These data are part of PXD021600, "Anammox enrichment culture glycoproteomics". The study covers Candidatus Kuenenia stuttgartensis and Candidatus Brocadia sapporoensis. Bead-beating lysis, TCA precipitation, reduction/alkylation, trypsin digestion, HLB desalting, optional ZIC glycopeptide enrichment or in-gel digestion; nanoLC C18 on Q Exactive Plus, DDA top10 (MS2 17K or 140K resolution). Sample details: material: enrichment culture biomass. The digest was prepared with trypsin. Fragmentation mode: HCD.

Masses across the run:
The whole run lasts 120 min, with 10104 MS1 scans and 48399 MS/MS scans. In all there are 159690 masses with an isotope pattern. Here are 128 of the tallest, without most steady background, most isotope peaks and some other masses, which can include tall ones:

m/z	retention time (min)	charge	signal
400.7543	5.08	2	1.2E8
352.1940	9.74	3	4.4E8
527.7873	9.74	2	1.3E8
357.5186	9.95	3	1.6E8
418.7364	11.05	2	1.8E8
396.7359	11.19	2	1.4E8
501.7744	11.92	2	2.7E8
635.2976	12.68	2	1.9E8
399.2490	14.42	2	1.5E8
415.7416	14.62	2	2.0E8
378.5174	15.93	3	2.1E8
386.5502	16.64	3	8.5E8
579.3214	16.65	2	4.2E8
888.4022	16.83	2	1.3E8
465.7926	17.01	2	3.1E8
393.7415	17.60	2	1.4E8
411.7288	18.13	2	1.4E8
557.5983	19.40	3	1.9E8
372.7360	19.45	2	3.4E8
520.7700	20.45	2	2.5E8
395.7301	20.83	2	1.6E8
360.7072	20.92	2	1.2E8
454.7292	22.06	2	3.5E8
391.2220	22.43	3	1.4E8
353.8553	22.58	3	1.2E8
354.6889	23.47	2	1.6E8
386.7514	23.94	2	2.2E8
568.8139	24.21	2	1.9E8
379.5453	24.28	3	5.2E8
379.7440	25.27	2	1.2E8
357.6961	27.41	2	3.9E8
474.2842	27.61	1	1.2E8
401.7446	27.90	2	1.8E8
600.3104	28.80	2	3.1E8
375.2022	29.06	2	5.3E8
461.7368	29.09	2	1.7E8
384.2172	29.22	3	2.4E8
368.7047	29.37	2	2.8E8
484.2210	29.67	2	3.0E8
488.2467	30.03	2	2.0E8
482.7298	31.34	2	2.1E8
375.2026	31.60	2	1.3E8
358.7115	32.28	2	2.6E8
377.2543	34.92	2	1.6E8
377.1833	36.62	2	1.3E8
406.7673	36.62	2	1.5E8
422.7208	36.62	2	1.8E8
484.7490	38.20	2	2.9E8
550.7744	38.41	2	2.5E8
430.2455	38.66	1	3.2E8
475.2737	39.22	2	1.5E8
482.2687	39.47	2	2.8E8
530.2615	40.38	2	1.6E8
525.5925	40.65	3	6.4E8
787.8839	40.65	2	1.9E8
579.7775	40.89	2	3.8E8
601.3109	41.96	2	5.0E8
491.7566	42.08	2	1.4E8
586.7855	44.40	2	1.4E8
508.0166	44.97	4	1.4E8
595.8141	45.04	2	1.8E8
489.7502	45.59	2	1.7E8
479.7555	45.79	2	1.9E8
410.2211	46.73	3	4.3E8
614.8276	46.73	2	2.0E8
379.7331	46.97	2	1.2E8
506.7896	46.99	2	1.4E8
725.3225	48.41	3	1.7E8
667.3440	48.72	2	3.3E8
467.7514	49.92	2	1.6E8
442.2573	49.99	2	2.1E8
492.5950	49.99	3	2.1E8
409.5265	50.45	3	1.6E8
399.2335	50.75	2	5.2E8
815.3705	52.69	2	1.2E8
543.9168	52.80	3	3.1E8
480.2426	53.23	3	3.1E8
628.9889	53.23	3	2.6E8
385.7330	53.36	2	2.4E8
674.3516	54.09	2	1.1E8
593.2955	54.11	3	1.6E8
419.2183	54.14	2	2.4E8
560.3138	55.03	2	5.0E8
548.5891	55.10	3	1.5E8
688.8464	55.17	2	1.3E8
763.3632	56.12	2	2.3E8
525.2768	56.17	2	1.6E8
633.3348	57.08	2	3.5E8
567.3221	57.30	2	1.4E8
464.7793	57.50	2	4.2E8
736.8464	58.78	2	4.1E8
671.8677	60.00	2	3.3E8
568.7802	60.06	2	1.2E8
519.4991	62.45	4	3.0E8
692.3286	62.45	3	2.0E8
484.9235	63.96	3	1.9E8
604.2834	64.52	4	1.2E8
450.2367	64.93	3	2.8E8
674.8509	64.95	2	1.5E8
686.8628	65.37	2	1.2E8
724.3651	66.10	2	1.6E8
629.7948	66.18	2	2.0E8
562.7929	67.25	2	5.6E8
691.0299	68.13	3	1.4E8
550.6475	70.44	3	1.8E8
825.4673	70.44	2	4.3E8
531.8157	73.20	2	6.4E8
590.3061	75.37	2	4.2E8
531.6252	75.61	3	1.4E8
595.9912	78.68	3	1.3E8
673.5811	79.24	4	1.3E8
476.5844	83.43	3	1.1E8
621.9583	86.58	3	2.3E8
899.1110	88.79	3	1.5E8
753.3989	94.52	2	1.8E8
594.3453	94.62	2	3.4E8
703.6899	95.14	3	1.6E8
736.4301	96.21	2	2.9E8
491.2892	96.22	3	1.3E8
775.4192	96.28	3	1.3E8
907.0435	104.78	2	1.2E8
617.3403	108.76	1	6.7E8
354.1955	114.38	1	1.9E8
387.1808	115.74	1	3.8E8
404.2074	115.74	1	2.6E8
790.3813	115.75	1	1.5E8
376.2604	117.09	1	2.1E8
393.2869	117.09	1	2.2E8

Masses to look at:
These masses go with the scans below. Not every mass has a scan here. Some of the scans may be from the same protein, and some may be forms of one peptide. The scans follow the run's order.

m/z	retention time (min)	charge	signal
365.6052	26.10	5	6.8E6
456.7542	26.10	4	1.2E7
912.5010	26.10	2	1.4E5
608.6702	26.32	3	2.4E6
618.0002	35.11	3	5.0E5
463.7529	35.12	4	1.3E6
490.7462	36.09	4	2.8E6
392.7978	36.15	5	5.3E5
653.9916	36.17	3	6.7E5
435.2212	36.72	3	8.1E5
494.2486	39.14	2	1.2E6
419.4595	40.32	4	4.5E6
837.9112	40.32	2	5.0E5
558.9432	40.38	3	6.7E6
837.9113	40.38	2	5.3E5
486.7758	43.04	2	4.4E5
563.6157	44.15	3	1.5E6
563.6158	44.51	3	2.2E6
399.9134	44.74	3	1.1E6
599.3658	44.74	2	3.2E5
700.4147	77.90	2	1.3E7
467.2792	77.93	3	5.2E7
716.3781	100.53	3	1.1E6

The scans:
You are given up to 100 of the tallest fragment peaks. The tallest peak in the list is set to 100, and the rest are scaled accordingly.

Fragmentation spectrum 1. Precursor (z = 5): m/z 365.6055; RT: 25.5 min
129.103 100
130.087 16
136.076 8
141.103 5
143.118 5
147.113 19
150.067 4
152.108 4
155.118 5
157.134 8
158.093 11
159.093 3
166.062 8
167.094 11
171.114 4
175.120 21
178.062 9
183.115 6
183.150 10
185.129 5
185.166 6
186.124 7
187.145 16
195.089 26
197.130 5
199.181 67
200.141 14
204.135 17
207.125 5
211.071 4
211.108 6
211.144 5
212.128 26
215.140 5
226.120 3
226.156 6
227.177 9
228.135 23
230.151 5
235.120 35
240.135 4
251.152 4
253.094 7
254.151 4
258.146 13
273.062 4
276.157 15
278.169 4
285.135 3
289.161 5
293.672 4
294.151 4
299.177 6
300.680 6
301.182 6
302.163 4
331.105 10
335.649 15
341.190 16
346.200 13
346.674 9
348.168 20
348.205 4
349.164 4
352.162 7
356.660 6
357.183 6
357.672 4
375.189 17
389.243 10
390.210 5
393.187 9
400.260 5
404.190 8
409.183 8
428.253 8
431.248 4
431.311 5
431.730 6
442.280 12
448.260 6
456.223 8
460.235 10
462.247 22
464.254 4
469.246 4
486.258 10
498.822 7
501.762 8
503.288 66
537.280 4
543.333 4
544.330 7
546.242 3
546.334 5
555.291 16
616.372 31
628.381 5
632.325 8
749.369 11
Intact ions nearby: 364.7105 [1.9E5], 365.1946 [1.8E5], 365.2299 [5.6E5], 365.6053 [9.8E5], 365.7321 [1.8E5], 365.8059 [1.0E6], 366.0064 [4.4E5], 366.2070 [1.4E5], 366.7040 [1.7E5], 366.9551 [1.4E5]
Proposed peptide: TKPHLNIGTIGHVDHGK
Confidence: very strong, 99%
Peak identities:
m/z 129.10: y1-H2O
m/z 147.11: y1
m/z 204.14: y2
m/z 375.19: y7^2
m/z 341.19: y3
m/z 130.09: y1-NH3
m/z 555.29: y5
m/z 346.20: b6^2
m/z 749.37: y7
m/z 346.67: y6^2
m/z 456.22: y4
m/z 501.76: y10-H2O^2
m/z 186.12: y2-H2O
m/z 431.73: y8^2
m/z 230.15: b2
m/z 431.25: b8^2
m/z 537.28: y5-H2O

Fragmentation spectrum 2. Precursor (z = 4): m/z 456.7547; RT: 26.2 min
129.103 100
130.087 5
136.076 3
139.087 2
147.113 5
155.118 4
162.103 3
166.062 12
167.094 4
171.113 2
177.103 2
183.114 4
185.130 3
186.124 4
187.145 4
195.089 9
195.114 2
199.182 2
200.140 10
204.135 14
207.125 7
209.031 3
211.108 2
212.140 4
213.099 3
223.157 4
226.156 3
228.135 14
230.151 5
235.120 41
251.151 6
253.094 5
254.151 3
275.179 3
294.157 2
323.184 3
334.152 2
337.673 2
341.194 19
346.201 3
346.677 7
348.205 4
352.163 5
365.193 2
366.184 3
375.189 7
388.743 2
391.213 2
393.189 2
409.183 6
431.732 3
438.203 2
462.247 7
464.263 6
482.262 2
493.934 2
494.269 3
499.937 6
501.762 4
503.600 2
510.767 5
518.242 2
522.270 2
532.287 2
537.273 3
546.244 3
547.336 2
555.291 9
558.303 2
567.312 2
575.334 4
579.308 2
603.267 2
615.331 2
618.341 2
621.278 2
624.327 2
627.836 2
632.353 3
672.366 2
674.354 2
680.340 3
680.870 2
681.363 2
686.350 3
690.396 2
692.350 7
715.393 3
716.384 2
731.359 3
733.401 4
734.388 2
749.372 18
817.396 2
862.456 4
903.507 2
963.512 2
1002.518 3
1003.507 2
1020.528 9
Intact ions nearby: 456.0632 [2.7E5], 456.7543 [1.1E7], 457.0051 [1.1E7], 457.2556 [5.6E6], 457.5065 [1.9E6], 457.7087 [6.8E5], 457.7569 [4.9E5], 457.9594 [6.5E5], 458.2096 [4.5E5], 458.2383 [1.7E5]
The same neutral mass as scan 1, in a different charge state. The peaks in common include scan 1's y1, y2, y3, y5, y6^2, y7, y7^2 and y8^2.
Proposed peptide: TKPHLNIGTIGHVDHGK
Confidence: very strong, 99%
Peak identities:
m/z 129.10: y1-H2O
m/z 341.19: y3
m/z 749.37: y7
m/z 204.14: y2
m/z 555.29: y5
m/z 1020.53: y10
m/z 346.68: y6^2
m/z 462.25: internal-PHLN
m/z 375.19: y7^2
m/z 692.35: y6
m/z 464.26: b4
m/z 499.94: y14^3
m/z 409.18: internal-GHVD
m/z 510.77: y10^2
m/z 130.09: y1-NH3
m/z 352.16: internal-HVD
m/z 147.11: y1
m/z 230.15: b2
m/z 348.21: internal-PHL
m/z 186.12: y2-H2O
m/z 212.14: b2-H2O
m/z 862.46: y8
m/z 575.33: internal-PHLNI
m/z 733.40: b14-H2O^2
m/z 501.76: y10-H2O^2
m/z 731.36: y7-H2O
m/z 632.35: internal-PHLNIG
m/z 431.73: y8^2
m/z 323.18: y3-H2O
m/z 346.20: b6^2
m/z 366.18: y7-H2O^2
m/z 1002.52: y10-H2O
m/z 365.19: internal-HLN
m/z 532.29: y15^3
m/z 672.37: y13-NH3^2
m/z 624.33: y12^2
m/z 294.16: internal-GHV
m/z 567.31: y11^2
m/z 963.51: y9
m/z 680.87: y13^2
m/z 337.67: y6-H2O^2
m/z 1003.51: y10-NH3
m/z 615.33: y12-H2O^2

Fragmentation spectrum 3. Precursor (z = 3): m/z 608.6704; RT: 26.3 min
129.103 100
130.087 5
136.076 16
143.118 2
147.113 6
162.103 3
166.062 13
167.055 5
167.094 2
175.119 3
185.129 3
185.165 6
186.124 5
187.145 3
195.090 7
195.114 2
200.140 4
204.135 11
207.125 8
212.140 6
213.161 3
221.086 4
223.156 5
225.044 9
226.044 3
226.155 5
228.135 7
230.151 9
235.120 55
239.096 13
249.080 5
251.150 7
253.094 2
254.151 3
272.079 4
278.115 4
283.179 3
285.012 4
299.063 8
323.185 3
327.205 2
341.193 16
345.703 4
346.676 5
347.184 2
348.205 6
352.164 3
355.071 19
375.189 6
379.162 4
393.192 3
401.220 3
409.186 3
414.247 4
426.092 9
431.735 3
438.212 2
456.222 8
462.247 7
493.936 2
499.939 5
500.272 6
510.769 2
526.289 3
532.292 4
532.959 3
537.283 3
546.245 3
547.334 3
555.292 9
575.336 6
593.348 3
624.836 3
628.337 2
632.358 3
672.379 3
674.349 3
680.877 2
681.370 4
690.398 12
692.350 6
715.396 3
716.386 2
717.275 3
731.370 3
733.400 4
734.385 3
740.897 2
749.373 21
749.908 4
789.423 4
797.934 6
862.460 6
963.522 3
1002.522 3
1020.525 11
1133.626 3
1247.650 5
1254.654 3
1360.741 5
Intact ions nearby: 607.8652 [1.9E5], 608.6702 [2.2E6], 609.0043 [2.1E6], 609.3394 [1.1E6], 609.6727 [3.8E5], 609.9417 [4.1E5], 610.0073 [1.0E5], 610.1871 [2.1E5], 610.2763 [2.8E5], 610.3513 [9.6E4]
Same neutral mass as scan 2, at another charge and at about the same time. Shared peaks include that scan's y8, y8^2, y9, y10, y10^2, y13^2, y14^3 and y15^3.
Proposed peptide: TKPHLNIGTIGHVDHGK
Confidence: very strong, 99%
Peak identities:
m/z 129.10: y1-H2O
m/z 749.37: y7
m/z 341.19: y3
m/z 1020.53: y10
m/z 204.14: y2
m/z 555.29: y5
m/z 230.15: b2
m/z 456.22: y4
m/z 462.25: internal-PHLN
m/z 147.11: y1
m/z 348.21: internal-PHL
m/z 375.19: y7^2
m/z 692.35: y6
m/z 212.14: b2-H2O
m/z 575.34: internal-PHLNI
m/z 500.27: y14^3 13C
m/z 797.93: y15^2
m/z 862.46: y8
m/z 1247.65: y12
m/z 499.94: y14^3
m/z 346.68: y6^2
m/z 1360.74: y13
m/z 186.12: y2-H2O
m/z 130.09: y1-NH3
m/z 733.40: b14-H2O^2
m/z 532.29: y15^3
m/z 789.42: y15-NH3^2
m/z 409.19: internal-GHVD
m/z 731.37: y7-H2O
m/z 963.52: y9
m/z 1002.52: y10-H2O
m/z 431.74: y8^2
m/z 323.19: y3-H2O
m/z 632.36: internal-PHLNIG
m/z 352.16: internal-HVD
m/z 674.35: y6-H2O
m/z 1133.63: y11
m/z 537.28: y5-H2O
m/z 680.88: y13^2
m/z 327.21: b3
m/z 510.77: y10^2
m/z 740.90: y14-NH3^2
m/z 438.21: y4-H2O

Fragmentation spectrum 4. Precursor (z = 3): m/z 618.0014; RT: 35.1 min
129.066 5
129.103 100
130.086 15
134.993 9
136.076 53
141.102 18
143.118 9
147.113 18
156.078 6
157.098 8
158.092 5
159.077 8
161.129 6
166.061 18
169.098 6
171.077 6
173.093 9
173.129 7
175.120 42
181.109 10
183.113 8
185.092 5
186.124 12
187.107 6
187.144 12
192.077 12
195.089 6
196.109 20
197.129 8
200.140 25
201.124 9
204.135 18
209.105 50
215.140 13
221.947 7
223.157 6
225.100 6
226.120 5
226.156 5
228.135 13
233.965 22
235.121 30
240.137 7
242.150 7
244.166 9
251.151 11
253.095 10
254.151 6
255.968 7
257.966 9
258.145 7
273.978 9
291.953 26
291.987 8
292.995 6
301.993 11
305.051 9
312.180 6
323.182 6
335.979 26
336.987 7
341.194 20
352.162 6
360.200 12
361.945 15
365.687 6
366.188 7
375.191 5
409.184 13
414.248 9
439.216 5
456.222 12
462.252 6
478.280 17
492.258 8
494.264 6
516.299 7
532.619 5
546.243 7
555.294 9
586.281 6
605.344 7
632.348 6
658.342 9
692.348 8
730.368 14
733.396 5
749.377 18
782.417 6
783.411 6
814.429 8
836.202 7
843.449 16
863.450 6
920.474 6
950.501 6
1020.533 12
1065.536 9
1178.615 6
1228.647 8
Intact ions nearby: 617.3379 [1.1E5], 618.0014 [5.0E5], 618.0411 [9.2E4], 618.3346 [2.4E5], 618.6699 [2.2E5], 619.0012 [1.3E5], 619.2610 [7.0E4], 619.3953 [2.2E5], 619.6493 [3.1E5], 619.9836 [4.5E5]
Against scan 1, this peptide measures about 27.99 Da heavier. Shared peaks include that scan's y1, y2, y3, y4, y5, y7 and y7^2. Moved by the same mass, divided by the ion's charge: that scan's b2 to 258.15, b6^2 to 360.20.
Proposed peptide: (+27.99)-TKPHLNIGTIGHVDHGK
Confidence: moderate, 70%
Alternatives: T(+27.99)KPHLNIGTIGHVDHGK (very weak, 15%); TK(+27.99)PHLNIGTIGHVDHGK (very weak, 5%)
Peak identities for the first candidate:
m/z 129.10: y1-H2O
m/z 341.19: y3
m/z 749.38: y7
m/z 147.11: y1
m/z 204.14: y2
m/z 130.09: y1-NH3
m/z 456.22: y4
m/z 186.12: y2-H2O
m/z 1020.53: y10
m/z 360.20: b6^2
m/z 555.29: y5
m/z 492.26: b4
m/z 692.35: y6
m/z 240.14: b2-H2O
m/z 366.19: y7-H2O^2
m/z 605.34: b5
m/z 258.15: b2
m/z 187.11: y2-NH3
m/z 169.10: b3-H2O^2
m/z 323.18: y3-H2O
m/z 375.19: y7^2

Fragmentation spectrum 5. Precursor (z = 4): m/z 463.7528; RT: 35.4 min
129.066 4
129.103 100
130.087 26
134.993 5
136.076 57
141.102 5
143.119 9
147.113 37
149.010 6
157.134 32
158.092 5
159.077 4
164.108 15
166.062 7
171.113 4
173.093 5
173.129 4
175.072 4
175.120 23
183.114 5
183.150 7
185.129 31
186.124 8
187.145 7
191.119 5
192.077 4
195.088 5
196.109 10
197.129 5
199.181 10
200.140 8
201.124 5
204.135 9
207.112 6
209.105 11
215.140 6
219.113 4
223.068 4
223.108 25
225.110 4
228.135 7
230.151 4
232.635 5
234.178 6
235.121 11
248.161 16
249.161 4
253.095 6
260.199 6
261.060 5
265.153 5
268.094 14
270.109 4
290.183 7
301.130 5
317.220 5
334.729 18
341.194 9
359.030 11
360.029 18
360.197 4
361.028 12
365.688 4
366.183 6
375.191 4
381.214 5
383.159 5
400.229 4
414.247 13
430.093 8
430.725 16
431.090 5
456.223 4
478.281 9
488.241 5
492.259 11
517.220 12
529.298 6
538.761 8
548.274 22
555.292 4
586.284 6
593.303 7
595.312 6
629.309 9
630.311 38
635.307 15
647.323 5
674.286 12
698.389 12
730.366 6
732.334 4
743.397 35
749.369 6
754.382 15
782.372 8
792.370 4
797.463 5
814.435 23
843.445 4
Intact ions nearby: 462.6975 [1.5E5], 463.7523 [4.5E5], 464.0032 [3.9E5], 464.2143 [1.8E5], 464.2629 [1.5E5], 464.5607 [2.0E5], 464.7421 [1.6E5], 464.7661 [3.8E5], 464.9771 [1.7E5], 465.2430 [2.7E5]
Proposed peptide: (+27.99)-TKPHLNIGTIGHVDHGK
Confidence: very weak, 25%
Peak identities:
m/z 129.10: y1-H2O
m/z 147.11: y1
m/z 130.09: y1-NH3
m/z 492.26: b4
m/z 341.19: y3
m/z 204.14: y2
m/z 186.12: y2-H2O
m/z 366.18: y7-H2O^2
m/z 749.37: y7
m/z 360.20: b6^2
m/z 555.29: y5
m/z 375.19: y7^2
m/z 230.15: a2
m/z 456.22: y4

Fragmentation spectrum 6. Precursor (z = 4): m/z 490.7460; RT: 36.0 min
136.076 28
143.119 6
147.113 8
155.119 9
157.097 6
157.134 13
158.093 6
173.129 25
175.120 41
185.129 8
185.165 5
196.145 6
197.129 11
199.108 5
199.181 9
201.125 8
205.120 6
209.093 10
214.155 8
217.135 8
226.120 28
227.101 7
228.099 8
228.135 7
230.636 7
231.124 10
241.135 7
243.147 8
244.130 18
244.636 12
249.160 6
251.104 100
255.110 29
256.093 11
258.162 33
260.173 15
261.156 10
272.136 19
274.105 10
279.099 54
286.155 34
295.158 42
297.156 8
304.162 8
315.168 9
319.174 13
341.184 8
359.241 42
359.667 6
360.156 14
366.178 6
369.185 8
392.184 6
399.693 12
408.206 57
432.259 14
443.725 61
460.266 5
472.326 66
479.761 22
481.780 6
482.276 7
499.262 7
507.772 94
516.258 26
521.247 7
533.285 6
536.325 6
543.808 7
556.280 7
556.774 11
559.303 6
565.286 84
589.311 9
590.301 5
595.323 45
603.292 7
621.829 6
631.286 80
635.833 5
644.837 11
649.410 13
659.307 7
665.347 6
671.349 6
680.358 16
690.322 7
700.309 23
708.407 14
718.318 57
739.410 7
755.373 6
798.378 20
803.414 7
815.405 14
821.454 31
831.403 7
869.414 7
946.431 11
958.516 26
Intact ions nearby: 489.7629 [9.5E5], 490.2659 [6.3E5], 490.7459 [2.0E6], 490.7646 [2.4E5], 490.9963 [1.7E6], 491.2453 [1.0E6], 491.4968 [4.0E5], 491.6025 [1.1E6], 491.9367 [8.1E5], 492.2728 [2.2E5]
Proposed peptide: DRPFDSIDKAPEERER
Confidence: very strong, 99%
Peak identities:
m/z 507.77: y8^2
m/z 565.29: y9^2
m/z 631.29: b5
m/z 443.73: y7^2
m/z 718.32: b6
m/z 408.21: y6^2
m/z 295.16: y4^2
m/z 175.12: y1
m/z 286.16: y2-H2O
m/z 255.11: b2-NH3
m/z 516.26: b4
m/z 173.13: internal-SI-CO
m/z 700.31: b6-H2O
m/z 798.38: y6-NH3
m/z 272.14: b2
m/z 244.13: internal-DK
m/z 815.41: y6
m/z 360.16: internal-PFD
m/z 399.69: y6-NH3^2
m/z 556.77: y9-NH3^2
m/z 946.43: b8
m/z 315.17: internal-DKA
m/z 589.31: y4
m/z 304.16: y2
m/z 201.13: internal-SI
m/z 556.28: y9-H2O^2
m/z 869.41: y7-NH3
m/z 603.29: a5
m/z 831.40: b7
m/z 499.26: y8-NH3^2
m/z 690.32: a6
m/z 230.64: y3^2
m/z 621.83: y10^2
m/z 359.67: b6^2
m/z 665.35: y11^2
m/z 158.09: y1-NH3
m/z 460.27: y3
Probable second peptide in the scan: IASDKHGDLTFIR/3 at m/z 491.60, with b2 185.13, y4 536.33, y5 649.41, y7 821.45, y8 958.52

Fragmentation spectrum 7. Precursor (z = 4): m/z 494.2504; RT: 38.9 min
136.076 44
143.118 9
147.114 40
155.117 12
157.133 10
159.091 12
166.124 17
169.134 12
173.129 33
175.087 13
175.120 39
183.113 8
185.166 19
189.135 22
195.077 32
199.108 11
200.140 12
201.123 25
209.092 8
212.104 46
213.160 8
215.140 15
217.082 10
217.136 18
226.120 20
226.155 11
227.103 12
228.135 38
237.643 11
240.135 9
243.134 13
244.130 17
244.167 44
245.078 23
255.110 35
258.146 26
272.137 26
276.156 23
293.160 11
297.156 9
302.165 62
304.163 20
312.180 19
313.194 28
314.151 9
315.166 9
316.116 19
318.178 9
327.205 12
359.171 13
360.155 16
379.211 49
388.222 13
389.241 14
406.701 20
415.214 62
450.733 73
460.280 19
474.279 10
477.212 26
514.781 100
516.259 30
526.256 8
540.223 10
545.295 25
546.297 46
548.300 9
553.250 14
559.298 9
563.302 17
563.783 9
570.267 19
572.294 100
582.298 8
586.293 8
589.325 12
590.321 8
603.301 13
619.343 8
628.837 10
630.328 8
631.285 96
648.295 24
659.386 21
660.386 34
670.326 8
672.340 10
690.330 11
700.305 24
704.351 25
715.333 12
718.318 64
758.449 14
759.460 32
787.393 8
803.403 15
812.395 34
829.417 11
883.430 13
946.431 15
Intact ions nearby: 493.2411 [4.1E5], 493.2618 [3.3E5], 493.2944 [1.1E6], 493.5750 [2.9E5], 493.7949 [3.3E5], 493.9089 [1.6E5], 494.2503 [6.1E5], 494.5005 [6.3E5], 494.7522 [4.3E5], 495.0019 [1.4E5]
Compared with scan 6, this peptide measures about 14.02 Da heavier. The peaks in common include scan 6's b2, b4, b5, b6, b8, y1 and y2. Shifted by that mass, divided by the ion's charge: that scan's y3 to 474.28, y3^2 to 237.64, y4^2 to 302.17, y6 to 829.42, y6^2 to 415.21.
Proposed peptide: DRPFDSIDKAPEER(+14.02)ER
Confidence: weak, 55%
Alternatives: DRPFDSIDKAPEERE(+14.02)R (very weak, 20%); DRPFDSIDKAPEE(+14.02)RER (very weak, 5%)
Peak identities for the first candidate:
m/z 514.78: y8^2
m/z 572.29: y9^2
m/z 631.29: b5
m/z 450.73: y7^2
m/z 718.32: b6
m/z 415.21: y6^2
m/z 302.17: y4^2
m/z 175.12: y1
m/z 255.11: b2-NH3
m/z 812.40: y6-NH3
m/z 173.13: internal-SI-CO
m/z 516.26: b4
m/z 272.14: b2
m/z 201.12: internal-SI
m/z 700.31: b6-H2O
m/z 406.70: y6-NH3^2
m/z 304.16: y2
m/z 244.13: internal-DK
m/z 360.16: internal-PFD
m/z 803.40: y13^2
m/z 946.43: b8
m/z 883.43: y7-NH3
m/z 715.33: y5-NH3
m/z 227.10: internal-PE
m/z 200.14: internal-KA
m/z 829.42: y6
m/z 237.64: y3^2
m/z 199.11: internal-PE-CO
m/z 293.16: y4-H2O^2
m/z 628.84: y10^2
m/z 474.28: y3
m/z 315.17: internal-DKA
m/z 563.78: y9-NH3^2
m/z 183.11: internal-SI-H2O
m/z 209.09: internal-PE-H2O
m/z 586.29: y4-NH3

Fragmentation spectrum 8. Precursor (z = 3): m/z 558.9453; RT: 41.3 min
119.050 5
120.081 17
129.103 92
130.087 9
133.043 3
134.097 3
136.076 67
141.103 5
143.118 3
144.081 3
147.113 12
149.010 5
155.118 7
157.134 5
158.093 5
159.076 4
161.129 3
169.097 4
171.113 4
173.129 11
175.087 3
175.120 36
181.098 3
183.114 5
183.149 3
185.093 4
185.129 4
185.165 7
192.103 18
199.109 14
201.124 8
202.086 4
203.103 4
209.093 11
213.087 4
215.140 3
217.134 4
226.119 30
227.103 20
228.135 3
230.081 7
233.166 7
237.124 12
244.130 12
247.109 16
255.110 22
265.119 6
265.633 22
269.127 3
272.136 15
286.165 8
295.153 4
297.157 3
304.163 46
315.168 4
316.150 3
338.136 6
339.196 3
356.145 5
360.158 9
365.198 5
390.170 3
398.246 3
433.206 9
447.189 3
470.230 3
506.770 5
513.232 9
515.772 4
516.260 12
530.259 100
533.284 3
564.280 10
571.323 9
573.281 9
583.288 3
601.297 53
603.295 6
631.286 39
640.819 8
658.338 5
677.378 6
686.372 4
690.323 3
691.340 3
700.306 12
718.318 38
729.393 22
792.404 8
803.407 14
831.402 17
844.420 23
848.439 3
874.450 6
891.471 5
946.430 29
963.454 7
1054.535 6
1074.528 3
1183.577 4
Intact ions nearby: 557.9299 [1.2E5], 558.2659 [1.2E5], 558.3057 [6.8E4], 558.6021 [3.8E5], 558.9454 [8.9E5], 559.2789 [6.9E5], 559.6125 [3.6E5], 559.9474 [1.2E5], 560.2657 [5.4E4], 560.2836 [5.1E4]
Compared with scan 6, this peptide measures about 285.14 Da lighter. Recurring here: that scan's b2, b4, b5, b6, b7, b8, y1 and y2. Shifted by that mass, divided by the ion's charge: that scan's y6 to 530.26 (y4 here), y6^2 to 265.63 (y4^2 here), y8^2 to 365.20 (y6^2 here).
Proposed peptide: DRPFDSIDKAPEER
Confidence: very strong, 99%
Peak identities:
m/z 530.26: y4
m/z 601.30: y5
m/z 304.16: y2
m/z 631.29: b5
m/z 718.32: b6
m/z 175.12: y1
m/z 946.43: b8
m/z 844.42: y7
m/z 255.11: b2-NH3
m/z 265.63: y4^2
m/z 729.39: y6
m/z 227.10: internal-PE
m/z 120.08: Imm-F
m/z 831.40: b7
m/z 272.14: b2
m/z 199.11: internal-PE-CO
m/z 803.41: a7
m/z 244.13: internal-DK
m/z 516.26: b4
m/z 700.31: b6-H2O
m/z 173.13: internal-SI-CO
m/z 209.09: internal-PE-H2O
m/z 564.28: b10-H2O^2
m/z 513.23: y4-NH3
m/z 433.21: y3
m/z 360.16: internal-PFD
m/z 573.28: b10^2
m/z 201.12: internal-SI
m/z 603.30: a5
m/z 338.14: internal-PEE-H2O
m/z 141.10: internal-AP-CO
m/z 158.09: y1-NH3
m/z 356.15: internal-PEE
m/z 183.11: internal-SI-H2O
m/z 365.20: y6^2
m/z 169.10: internal-AP
m/z 315.17: internal-DKA
m/z 1074.53: b9
m/z 583.29: y5-H2O
m/z 690.32: a6
m/z 447.19: internal-PFDS
m/z 316.15: b5^2
Probable second peptide in the scan: YTEPEYVDGRGPYK/3 at m/z 558.60, with y1 147.11, b2 265.12, y6 677.38, y7 792.40, y8 891.47, y9 1054.54, y10 1183.58

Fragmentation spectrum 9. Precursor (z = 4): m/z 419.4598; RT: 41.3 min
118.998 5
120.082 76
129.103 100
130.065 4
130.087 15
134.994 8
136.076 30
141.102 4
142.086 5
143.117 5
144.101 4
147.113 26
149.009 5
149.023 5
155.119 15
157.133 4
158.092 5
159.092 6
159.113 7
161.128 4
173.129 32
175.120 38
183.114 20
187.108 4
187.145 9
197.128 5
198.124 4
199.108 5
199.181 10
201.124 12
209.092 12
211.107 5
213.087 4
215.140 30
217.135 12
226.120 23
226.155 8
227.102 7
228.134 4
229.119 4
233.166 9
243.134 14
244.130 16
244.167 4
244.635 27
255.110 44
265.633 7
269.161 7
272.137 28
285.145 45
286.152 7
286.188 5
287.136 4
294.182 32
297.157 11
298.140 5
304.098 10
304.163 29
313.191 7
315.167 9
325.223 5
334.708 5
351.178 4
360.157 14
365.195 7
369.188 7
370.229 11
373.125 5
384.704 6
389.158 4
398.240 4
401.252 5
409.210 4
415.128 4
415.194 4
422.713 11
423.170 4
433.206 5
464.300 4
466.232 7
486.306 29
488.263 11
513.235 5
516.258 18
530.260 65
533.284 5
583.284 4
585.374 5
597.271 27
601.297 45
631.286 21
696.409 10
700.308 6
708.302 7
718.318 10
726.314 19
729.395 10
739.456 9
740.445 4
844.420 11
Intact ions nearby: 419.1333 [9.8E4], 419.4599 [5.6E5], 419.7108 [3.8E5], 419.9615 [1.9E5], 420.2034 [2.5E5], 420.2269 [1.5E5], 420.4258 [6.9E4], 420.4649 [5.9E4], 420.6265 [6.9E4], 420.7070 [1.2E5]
Same neutral mass as scan 8, in a different charge state and at about the same time. Shared peaks include that scan's y2, y3, y4, y4^2, y5, y6, y6^2 and y7.
Proposed peptide: DRPFDSIDKAPEER
Confidence: very strong, 99%
Peak identities:
m/z 120.08: Imm-F
m/z 530.26: y4
m/z 601.30: y5
m/z 255.11: b2-NH3
m/z 175.12: y1
m/z 304.16: y2
m/z 272.14: b2
m/z 631.29: b5
m/z 516.26: b4
m/z 360.16: internal-PFD
m/z 844.42: y7
m/z 422.71: y7^2
m/z 488.26: a4
m/z 718.32: b6
m/z 729.40: y6
m/z 315.17: internal-DKA
m/z 369.19: b3
m/z 265.63: y4^2
m/z 286.15: y2-H2O
m/z 365.20: y6^2
m/z 700.31: b6-H2O
m/z 158.09: y1-NH3
m/z 298.14: internal-APE
m/z 513.24: y4-NH3
m/z 433.21: y3
m/z 415.19: y3-H2O
m/z 287.14: y2-NH3
m/z 583.28: y5-H2O
m/z 351.18: b3-H2O

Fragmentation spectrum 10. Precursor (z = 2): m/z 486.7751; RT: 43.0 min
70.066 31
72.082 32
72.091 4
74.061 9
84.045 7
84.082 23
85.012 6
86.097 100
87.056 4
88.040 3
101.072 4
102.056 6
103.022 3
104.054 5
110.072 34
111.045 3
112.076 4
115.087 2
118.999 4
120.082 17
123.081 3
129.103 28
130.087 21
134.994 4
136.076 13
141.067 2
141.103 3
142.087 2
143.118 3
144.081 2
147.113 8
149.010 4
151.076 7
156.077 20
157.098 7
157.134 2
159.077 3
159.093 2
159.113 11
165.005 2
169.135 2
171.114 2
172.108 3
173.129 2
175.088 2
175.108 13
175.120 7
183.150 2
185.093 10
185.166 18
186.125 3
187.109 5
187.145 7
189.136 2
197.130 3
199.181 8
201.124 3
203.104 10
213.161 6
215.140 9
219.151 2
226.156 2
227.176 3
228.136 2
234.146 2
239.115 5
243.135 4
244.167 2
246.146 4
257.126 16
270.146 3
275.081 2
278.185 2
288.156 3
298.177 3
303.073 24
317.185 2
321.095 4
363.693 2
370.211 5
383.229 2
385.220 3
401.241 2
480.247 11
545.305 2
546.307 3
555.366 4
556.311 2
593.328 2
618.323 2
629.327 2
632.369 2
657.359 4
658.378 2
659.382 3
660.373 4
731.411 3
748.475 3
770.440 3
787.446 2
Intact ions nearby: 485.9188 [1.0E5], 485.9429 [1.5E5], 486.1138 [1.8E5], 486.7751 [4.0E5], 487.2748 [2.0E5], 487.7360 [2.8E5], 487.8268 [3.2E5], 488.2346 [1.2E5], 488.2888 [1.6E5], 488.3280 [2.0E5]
Proposed peptide: TTLTSVITH
Confidence: strong, 85%
Peak identities:
m/z 86.10: Imm-L/I
m/z 110.07: Imm-H
m/z 72.08: Imm-V
m/z 156.08: y1
m/z 257.13: y2
m/z 175.11: a2
m/z 185.09: b2-H2O
m/z 203.10: b2
m/z 74.06: a1
m/z 370.21: y3
m/z 239.12: y2-H2O
m/z 657.36: y6
m/z 298.18: b3-H2O
m/z 270.15: internal-TSV-H2O
m/z 770.44: y7
m/z 288.16: internal-TSV
m/z 556.31: y5
m/z 401.24: internal-LTSV

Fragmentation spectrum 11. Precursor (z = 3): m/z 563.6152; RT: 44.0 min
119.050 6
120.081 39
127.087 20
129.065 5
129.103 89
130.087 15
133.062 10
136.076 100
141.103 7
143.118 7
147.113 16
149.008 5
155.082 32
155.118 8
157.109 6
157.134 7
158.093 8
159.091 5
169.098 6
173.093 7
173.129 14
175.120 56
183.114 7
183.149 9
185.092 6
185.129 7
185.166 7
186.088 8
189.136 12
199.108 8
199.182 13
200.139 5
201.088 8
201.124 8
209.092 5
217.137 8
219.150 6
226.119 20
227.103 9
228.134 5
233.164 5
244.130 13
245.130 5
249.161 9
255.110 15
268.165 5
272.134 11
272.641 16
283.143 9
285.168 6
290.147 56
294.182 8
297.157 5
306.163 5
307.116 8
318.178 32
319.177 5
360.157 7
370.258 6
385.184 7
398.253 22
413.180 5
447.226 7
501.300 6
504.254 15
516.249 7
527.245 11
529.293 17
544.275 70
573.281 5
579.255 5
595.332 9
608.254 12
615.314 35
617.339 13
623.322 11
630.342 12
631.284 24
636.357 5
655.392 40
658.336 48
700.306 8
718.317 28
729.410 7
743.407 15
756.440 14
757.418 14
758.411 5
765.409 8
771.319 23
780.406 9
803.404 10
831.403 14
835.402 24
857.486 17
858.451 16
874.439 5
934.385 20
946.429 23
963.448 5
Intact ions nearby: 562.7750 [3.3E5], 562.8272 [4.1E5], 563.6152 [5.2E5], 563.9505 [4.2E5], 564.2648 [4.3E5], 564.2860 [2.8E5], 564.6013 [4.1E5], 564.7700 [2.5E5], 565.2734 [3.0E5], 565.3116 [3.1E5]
Relative to scan 8, this peptide measures about 14.01 Da heavier. Recurring here: that scan's b2, b5, b6, b7, b8, b10^2 and y1. Shifted by that mass, divided by the ion's charge: scan 8's y2 to 318.18, y3 to 447.23, y4 to 544.28, y4^2 to 272.64, y5 to 615.31.
Proposed peptide: DRPFDSIDKAPEE(+14.02)R
Confidence: moderate, 80%
Alternatives: DRPFDSIDKAPE(+14.02)ER (very weak, 5%)
Peak identities for the first candidate:
m/z 544.28: y4
m/z 175.12: y1
m/z 120.08: Imm-F
m/z 615.31: y5
m/z 318.18: y2
m/z 718.32: b6
m/z 631.28: b5
m/z 946.43: b8
m/z 272.64: y4^2
m/z 743.41: y6
m/z 255.11: b2-NH3
m/z 831.40: b7
m/z 272.13: b2
m/z 527.25: y4-NH3
m/z 803.40: a7
m/z 158.09: y1-NH3
m/z 700.31: b6-H2O
m/z 360.16: internal-PFD
m/z 447.23: y3
m/z 157.11: y1-H2O
m/z 573.28: b10^2

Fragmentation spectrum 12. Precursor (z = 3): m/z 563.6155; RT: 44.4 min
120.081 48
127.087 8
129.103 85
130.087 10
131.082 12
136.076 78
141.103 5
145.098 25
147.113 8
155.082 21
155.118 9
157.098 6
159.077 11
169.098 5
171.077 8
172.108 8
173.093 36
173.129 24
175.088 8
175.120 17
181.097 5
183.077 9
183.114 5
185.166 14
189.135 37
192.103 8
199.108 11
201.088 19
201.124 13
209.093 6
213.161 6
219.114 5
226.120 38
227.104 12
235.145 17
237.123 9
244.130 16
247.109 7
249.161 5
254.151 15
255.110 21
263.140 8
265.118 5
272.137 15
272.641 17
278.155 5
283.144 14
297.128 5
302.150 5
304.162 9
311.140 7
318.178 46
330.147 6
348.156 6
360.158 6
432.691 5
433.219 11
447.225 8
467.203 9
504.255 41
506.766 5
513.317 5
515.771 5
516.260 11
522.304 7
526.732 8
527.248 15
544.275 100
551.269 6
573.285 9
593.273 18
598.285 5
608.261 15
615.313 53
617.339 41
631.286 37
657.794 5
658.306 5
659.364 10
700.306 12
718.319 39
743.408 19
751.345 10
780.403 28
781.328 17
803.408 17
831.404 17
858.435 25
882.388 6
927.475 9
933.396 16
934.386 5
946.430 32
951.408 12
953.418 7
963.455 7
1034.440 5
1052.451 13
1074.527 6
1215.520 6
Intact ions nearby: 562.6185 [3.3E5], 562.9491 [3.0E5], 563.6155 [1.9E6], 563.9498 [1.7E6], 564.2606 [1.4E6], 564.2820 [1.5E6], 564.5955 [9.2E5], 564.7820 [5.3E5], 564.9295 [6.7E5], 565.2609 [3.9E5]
Relative to scan 8, the neutral mass is about 14.01 Da heavier. Recurring here: scan 8's b2, b4, b5, b6, b7, b8, b9 and b10^2. Moved by the same mass, divided by the ion's charge: scan 8's y1 to 189.14, y2 to 318.18, y3 to 447.23, y4 to 544.28, y4^2 to 272.64.
Proposed peptide: DRPFDSIDKAPEER(+14.02)
Confidence: weak, 55%
Alternatives: DRPFDSIDKAPEE(+14.02)R (very weak, 15%); DRPFDSIDKAPE(+14.02)ER (very weak, 15%)
Peak identities for the first candidate:
m/z 544.28: y4
m/z 615.31: y5
m/z 120.08: Imm-F
m/z 318.18: y2
m/z 718.32: b6
m/z 189.14: y1
m/z 631.29: b5
m/z 946.43: b8
m/z 858.44: y7
m/z 255.11: b2-NH3
m/z 743.41: y6
m/z 831.40: b7
m/z 272.64: y4^2
m/z 803.41: a7
m/z 527.25: y4-NH3
m/z 272.14: b2
m/z 700.31: b6-H2O
m/z 516.26: b4
m/z 573.29: b10^2
m/z 172.11: y1-NH3
m/z 447.23: y3
m/z 360.16: internal-PFD
m/z 1074.53: b9
m/z 598.29: y5-NH3

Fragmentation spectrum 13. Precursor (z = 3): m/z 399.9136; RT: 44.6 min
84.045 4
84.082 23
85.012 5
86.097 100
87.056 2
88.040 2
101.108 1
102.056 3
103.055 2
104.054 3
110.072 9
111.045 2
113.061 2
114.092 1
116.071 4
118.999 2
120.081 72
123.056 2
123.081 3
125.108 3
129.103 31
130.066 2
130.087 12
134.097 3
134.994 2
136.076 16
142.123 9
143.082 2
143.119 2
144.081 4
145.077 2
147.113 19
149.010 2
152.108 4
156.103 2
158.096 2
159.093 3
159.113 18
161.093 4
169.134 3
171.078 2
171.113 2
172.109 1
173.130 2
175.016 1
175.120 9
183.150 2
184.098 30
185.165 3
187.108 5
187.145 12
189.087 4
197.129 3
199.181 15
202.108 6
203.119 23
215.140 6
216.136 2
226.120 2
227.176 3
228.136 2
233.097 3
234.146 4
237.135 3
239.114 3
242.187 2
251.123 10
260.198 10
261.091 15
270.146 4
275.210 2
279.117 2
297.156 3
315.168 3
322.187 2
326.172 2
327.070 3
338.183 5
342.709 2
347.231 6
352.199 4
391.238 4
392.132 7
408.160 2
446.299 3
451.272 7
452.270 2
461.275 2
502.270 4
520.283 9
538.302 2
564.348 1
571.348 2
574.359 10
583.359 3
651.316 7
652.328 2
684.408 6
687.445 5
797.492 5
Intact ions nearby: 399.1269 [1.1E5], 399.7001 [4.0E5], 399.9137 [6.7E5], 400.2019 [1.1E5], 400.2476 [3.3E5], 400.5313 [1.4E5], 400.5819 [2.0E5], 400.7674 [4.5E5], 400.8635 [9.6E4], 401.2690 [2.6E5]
Proposed peptide: LTSVITHVLSK
Confidence: very strong, 99%
Peak identities:
m/z 86.10: Imm-L/I
m/z 129.10: y1-H2O
m/z 84.08: Imm-K-NH3
m/z 147.11: y1
m/z 187.15: a2
m/z 130.09: y1-NH3
m/z 110.07: Imm-H
m/z 451.27: internal-VITH
m/z 684.41: y6
m/z 347.23: y3
m/z 215.14: b2
m/z 338.18: internal-THV
m/z 797.49: y7
m/z 234.15: y2
m/z 352.20: internal-ITH
m/z 583.36: y5
m/z 446.30: y4
m/z 197.13: b2-H2O
m/z 216.14: y2-H2O
m/z 342.71: y6^2
m/z 101.11: Imm-K

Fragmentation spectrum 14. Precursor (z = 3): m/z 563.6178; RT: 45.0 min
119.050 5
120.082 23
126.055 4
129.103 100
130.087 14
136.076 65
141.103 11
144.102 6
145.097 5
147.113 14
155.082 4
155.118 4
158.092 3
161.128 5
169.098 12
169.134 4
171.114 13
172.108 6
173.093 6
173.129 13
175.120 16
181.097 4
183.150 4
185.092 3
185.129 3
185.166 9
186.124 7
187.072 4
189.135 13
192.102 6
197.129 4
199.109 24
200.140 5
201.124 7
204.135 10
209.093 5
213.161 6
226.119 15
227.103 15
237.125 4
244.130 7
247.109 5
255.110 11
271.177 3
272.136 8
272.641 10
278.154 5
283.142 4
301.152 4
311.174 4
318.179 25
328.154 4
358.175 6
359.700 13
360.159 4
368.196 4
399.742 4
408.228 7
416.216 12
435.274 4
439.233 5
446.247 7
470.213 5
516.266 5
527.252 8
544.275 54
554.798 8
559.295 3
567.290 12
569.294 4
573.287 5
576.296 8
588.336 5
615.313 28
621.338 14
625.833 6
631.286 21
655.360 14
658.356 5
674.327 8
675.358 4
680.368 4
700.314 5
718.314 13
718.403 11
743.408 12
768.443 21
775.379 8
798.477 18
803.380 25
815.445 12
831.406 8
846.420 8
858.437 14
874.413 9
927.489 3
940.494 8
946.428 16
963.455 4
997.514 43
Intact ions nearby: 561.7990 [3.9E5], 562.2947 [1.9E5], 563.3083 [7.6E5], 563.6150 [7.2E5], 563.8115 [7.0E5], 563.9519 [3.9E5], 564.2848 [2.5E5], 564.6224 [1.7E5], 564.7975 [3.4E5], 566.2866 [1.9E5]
Relative to scan 8, the neutral mass is about 14.02 Da heavier. Shared peaks include that scan's b2, b5, b6, b7, b8, b10^2 and y1. Moved by the same mass, divided by the ion's charge: that scan's y2 to 318.18, y4 to 544.28, y4^2 to 272.64, y5 to 615.31, y6 to 743.41.
Proposed peptide: DRPFDSIDKAPEE(+14.02)R
Confidence: moderate, 65%
Alternatives: DRPFDSIDKAPEER(+14.02) (very weak, 20%)
Peak identities for the first candidate:
m/z 544.28: y4
m/z 615.31: y5
m/z 318.18: y2
m/z 120.08: Imm-F
m/z 631.29: b5
m/z 175.12: y1
m/z 946.43: b8
m/z 858.44: y7
m/z 718.31: b6
m/z 743.41: y6
m/z 255.11: b2-NH3
m/z 272.64: y4^2
m/z 527.25: y4-NH3
m/z 831.41: b7
m/z 272.14: b2
m/z 573.29: b10^2
m/z 700.31: b6-H2O
m/z 301.15: y2-NH3
m/z 360.16: internal-PFD
m/z 158.09: y1-NH3

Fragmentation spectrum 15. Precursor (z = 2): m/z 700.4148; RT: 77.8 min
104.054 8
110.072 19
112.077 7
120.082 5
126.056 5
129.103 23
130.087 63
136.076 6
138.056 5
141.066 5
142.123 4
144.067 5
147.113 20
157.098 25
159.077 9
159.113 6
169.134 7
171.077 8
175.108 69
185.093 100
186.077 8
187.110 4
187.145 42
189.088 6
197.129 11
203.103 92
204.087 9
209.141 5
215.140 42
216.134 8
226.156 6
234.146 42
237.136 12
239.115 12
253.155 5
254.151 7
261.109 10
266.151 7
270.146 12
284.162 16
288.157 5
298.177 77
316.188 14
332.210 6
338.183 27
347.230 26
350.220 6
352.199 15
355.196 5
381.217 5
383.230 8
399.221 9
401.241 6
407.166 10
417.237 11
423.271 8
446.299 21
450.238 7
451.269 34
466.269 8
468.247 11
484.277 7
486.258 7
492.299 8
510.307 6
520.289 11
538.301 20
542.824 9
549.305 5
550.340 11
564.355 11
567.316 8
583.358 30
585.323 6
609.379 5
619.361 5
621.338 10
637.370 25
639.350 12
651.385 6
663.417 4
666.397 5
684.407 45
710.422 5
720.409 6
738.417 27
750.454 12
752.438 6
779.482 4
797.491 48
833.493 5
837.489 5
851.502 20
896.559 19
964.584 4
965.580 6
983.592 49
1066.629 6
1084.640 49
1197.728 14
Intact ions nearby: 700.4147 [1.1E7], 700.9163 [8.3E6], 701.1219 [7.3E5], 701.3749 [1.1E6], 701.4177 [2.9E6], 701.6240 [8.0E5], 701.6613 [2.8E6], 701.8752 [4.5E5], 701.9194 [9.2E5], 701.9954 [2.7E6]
Compared with scan 13, this peptide measures about 202.10 Da heavier. Shared peaks include scan 13's y1, y2, y3, y4, y5, y6 and y7. Moved by the same mass: scan 13's b2 to 417.24 (b4 here).
Proposed peptide: TTLTSVITHVLSK
Confidence: very strong, 99%
Peak identities:
m/z 185.09: b2-H2O
m/z 203.10: b2
m/z 298.18: b3-H2O
m/z 175.11: a2
m/z 130.09: y1-NH3
m/z 1084.64: y10
m/z 983.59: y9
m/z 797.49: y7
m/z 684.41: y6
m/z 215.14: internal-TL
m/z 234.15: y2
m/z 187.15: internal-TL-CO
m/z 451.27: internal-VITH
m/z 583.36: y5
m/z 338.18: internal-THV
m/z 347.23: y3
m/z 129.10: y1-H2O
m/z 446.30: y4
m/z 147.11: y1
m/z 896.56: y8
m/z 110.07: Imm-H
m/z 352.20: internal-ITH
m/z 1197.73: y11
m/z 316.19: b3
m/z 239.12: internal-TH
m/z 270.15: internal-TSV-H2O
m/z 237.14: internal-HV
m/z 197.13: internal-TL-H2O
m/z 417.24: b4
m/z 542.82: y10^2
m/z 399.22: b4-H2O
m/z 492.30: y9^2
m/z 216.13: y2-H2O
m/z 171.08: internal-TS-H2O
m/z 486.26: b5-H2O
m/z 1066.63: y10-H2O
m/z 401.24: internal-LTSV
m/z 585.32: b6-H2O
m/z 159.11: internal-SV-CO
m/z 965.58: y9-H2O
m/z 189.09: internal-TS
m/z 350.22: internal-HVL
m/z 209.14: internal-HV-CO
m/z 666.40: y6-H2O
m/z 288.16: internal-TSV
m/z 779.48: y7-H2O
m/z 187.11: internal-SV

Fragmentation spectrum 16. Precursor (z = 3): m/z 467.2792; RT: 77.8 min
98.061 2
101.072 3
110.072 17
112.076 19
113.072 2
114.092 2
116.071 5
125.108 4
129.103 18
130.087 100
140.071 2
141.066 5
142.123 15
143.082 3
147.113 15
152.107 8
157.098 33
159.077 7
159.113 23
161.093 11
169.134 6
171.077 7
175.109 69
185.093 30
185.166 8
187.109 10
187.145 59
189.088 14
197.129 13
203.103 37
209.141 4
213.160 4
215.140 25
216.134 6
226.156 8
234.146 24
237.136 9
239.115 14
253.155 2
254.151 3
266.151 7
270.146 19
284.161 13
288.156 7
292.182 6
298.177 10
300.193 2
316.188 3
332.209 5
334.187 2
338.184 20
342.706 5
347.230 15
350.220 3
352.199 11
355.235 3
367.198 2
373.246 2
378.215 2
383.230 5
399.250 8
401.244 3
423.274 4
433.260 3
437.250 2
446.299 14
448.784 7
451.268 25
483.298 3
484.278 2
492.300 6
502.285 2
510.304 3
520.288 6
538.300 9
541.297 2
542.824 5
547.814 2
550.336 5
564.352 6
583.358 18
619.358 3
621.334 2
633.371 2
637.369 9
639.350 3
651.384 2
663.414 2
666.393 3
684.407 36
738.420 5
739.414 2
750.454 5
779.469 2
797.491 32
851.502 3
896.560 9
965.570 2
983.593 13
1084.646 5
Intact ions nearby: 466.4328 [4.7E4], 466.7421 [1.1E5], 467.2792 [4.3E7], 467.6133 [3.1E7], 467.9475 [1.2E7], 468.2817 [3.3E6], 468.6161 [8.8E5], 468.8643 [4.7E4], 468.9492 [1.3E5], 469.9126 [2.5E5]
The same neutral mass as scan 15, at another charge and at about the same time. Shared peaks include scan 15's y5, y6, y7, y8, y9, y9^2, y10 and y10^2.
Proposed peptide: TTLTSVITHVLSK
Confidence: very strong, 99%
Peak identities:
m/z 130.09: y1-NH3
m/z 175.11: a2
m/z 203.10: b2
m/z 684.41: y6
m/z 797.49: y7
m/z 185.09: b2-H2O
m/z 451.27: internal-VITH
m/z 215.14: y4-NH3^2
m/z 234.15: y2
m/z 159.11: internal-SV-CO
m/z 338.18: internal-THV
m/z 270.15: internal-TSV-H2O
m/z 129.10: y1-H2O
m/z 583.36: y5
m/z 110.07: Imm-H
m/z 147.11: y1
m/z 347.23: y3
m/z 446.30: y4
m/z 189.09: internal-TS
m/z 239.12: internal-TH
m/z 983.59: y9
m/z 161.09: internal-TS-CO
m/z 352.20: internal-ITH
m/z 187.11: internal-SV
m/z 298.18: b3-H2O
m/z 896.56: y8
m/z 237.14: internal-HV
m/z 185.17: internal-VI-CO
m/z 399.25: y7^2
m/z 171.08: internal-TS-H2O
m/z 288.16: internal-TSV
m/z 448.78: y8^2
m/z 216.13: y2-H2O
m/z 492.30: y9^2
m/z 292.18: y5^2
m/z 1084.65: y10
m/z 542.82: y10^2
m/z 342.71: y6^2
m/z 209.14: internal-HV-CO
m/z 213.16: internal-VI
m/z 350.22: internal-HVL
m/z 316.19: b3
m/z 483.30: y9-H2O^2
m/z 401.24: internal-LTSV
m/z 666.39: y6-H2O
m/z 300.19: internal-SVI
m/z 437.25: internal-HVLS
m/z 334.19: internal-ITH-H2O

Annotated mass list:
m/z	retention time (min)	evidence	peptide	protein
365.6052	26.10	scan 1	TKPHLNIGTIGHVDHGK	tufA
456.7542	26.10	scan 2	TKPHLNIGTIGHVDHGK	tufA
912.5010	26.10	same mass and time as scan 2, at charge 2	TKPHLNIGTIGHVDHGK	tufA
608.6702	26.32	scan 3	TKPHLNIGTIGHVDHGK	tufA
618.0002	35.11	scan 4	(+27.99)-TKPHLNIGTIGHVDHGK (site uncertain)	tufA
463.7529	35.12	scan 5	(+27.99)-TKPHLNIGTIGHVDHGK (only a guess)	tufA, if the peptide is right
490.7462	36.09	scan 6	DRPFDSIDKAPEERER	tufA
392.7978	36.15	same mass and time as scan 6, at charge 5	DRPFDSIDKAPEERER	tufA
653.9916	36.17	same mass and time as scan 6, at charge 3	DRPFDSIDKAPEERER	tufA
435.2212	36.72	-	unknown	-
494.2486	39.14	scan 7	DRPFDSIDKAPEER(+14.02)ER (site uncertain)	tufA
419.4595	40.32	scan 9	DRPFDSIDKAPEER	tufA
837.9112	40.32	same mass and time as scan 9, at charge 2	DRPFDSIDKAPEER	tufA
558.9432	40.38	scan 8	DRPFDSIDKAPEER	tufA
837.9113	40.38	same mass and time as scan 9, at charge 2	DRPFDSIDKAPEER	tufA
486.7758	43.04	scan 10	TTLTSVITH	tufA
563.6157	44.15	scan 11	DRPFDSIDKAPEE(+14.02)R (site uncertain)	tufA
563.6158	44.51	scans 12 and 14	DRPFDSIDKAPEE(+14.02)R (site uncertain)	tufA
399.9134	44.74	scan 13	LTSVITHVLSK	tufA
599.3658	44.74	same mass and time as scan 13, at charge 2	LTSVITHVLSK	tufA
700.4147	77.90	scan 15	TTLTSVITHVLSK	tufA
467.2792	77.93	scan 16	TTLTSVITHVLSK	tufA
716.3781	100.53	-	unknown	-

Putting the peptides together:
- Scans 1, 2, 3, 4, 6, 7, 8, 9, 10, 11, 12, 13, 14, 15 and 16: 6 peptides of Elongation factor Tu (tufA, Q1Q123, Kuenenia stuttgartiensis). These scans cover residues 9-38 and 44-59 of its 400 residues. Scan 5 may belong here too.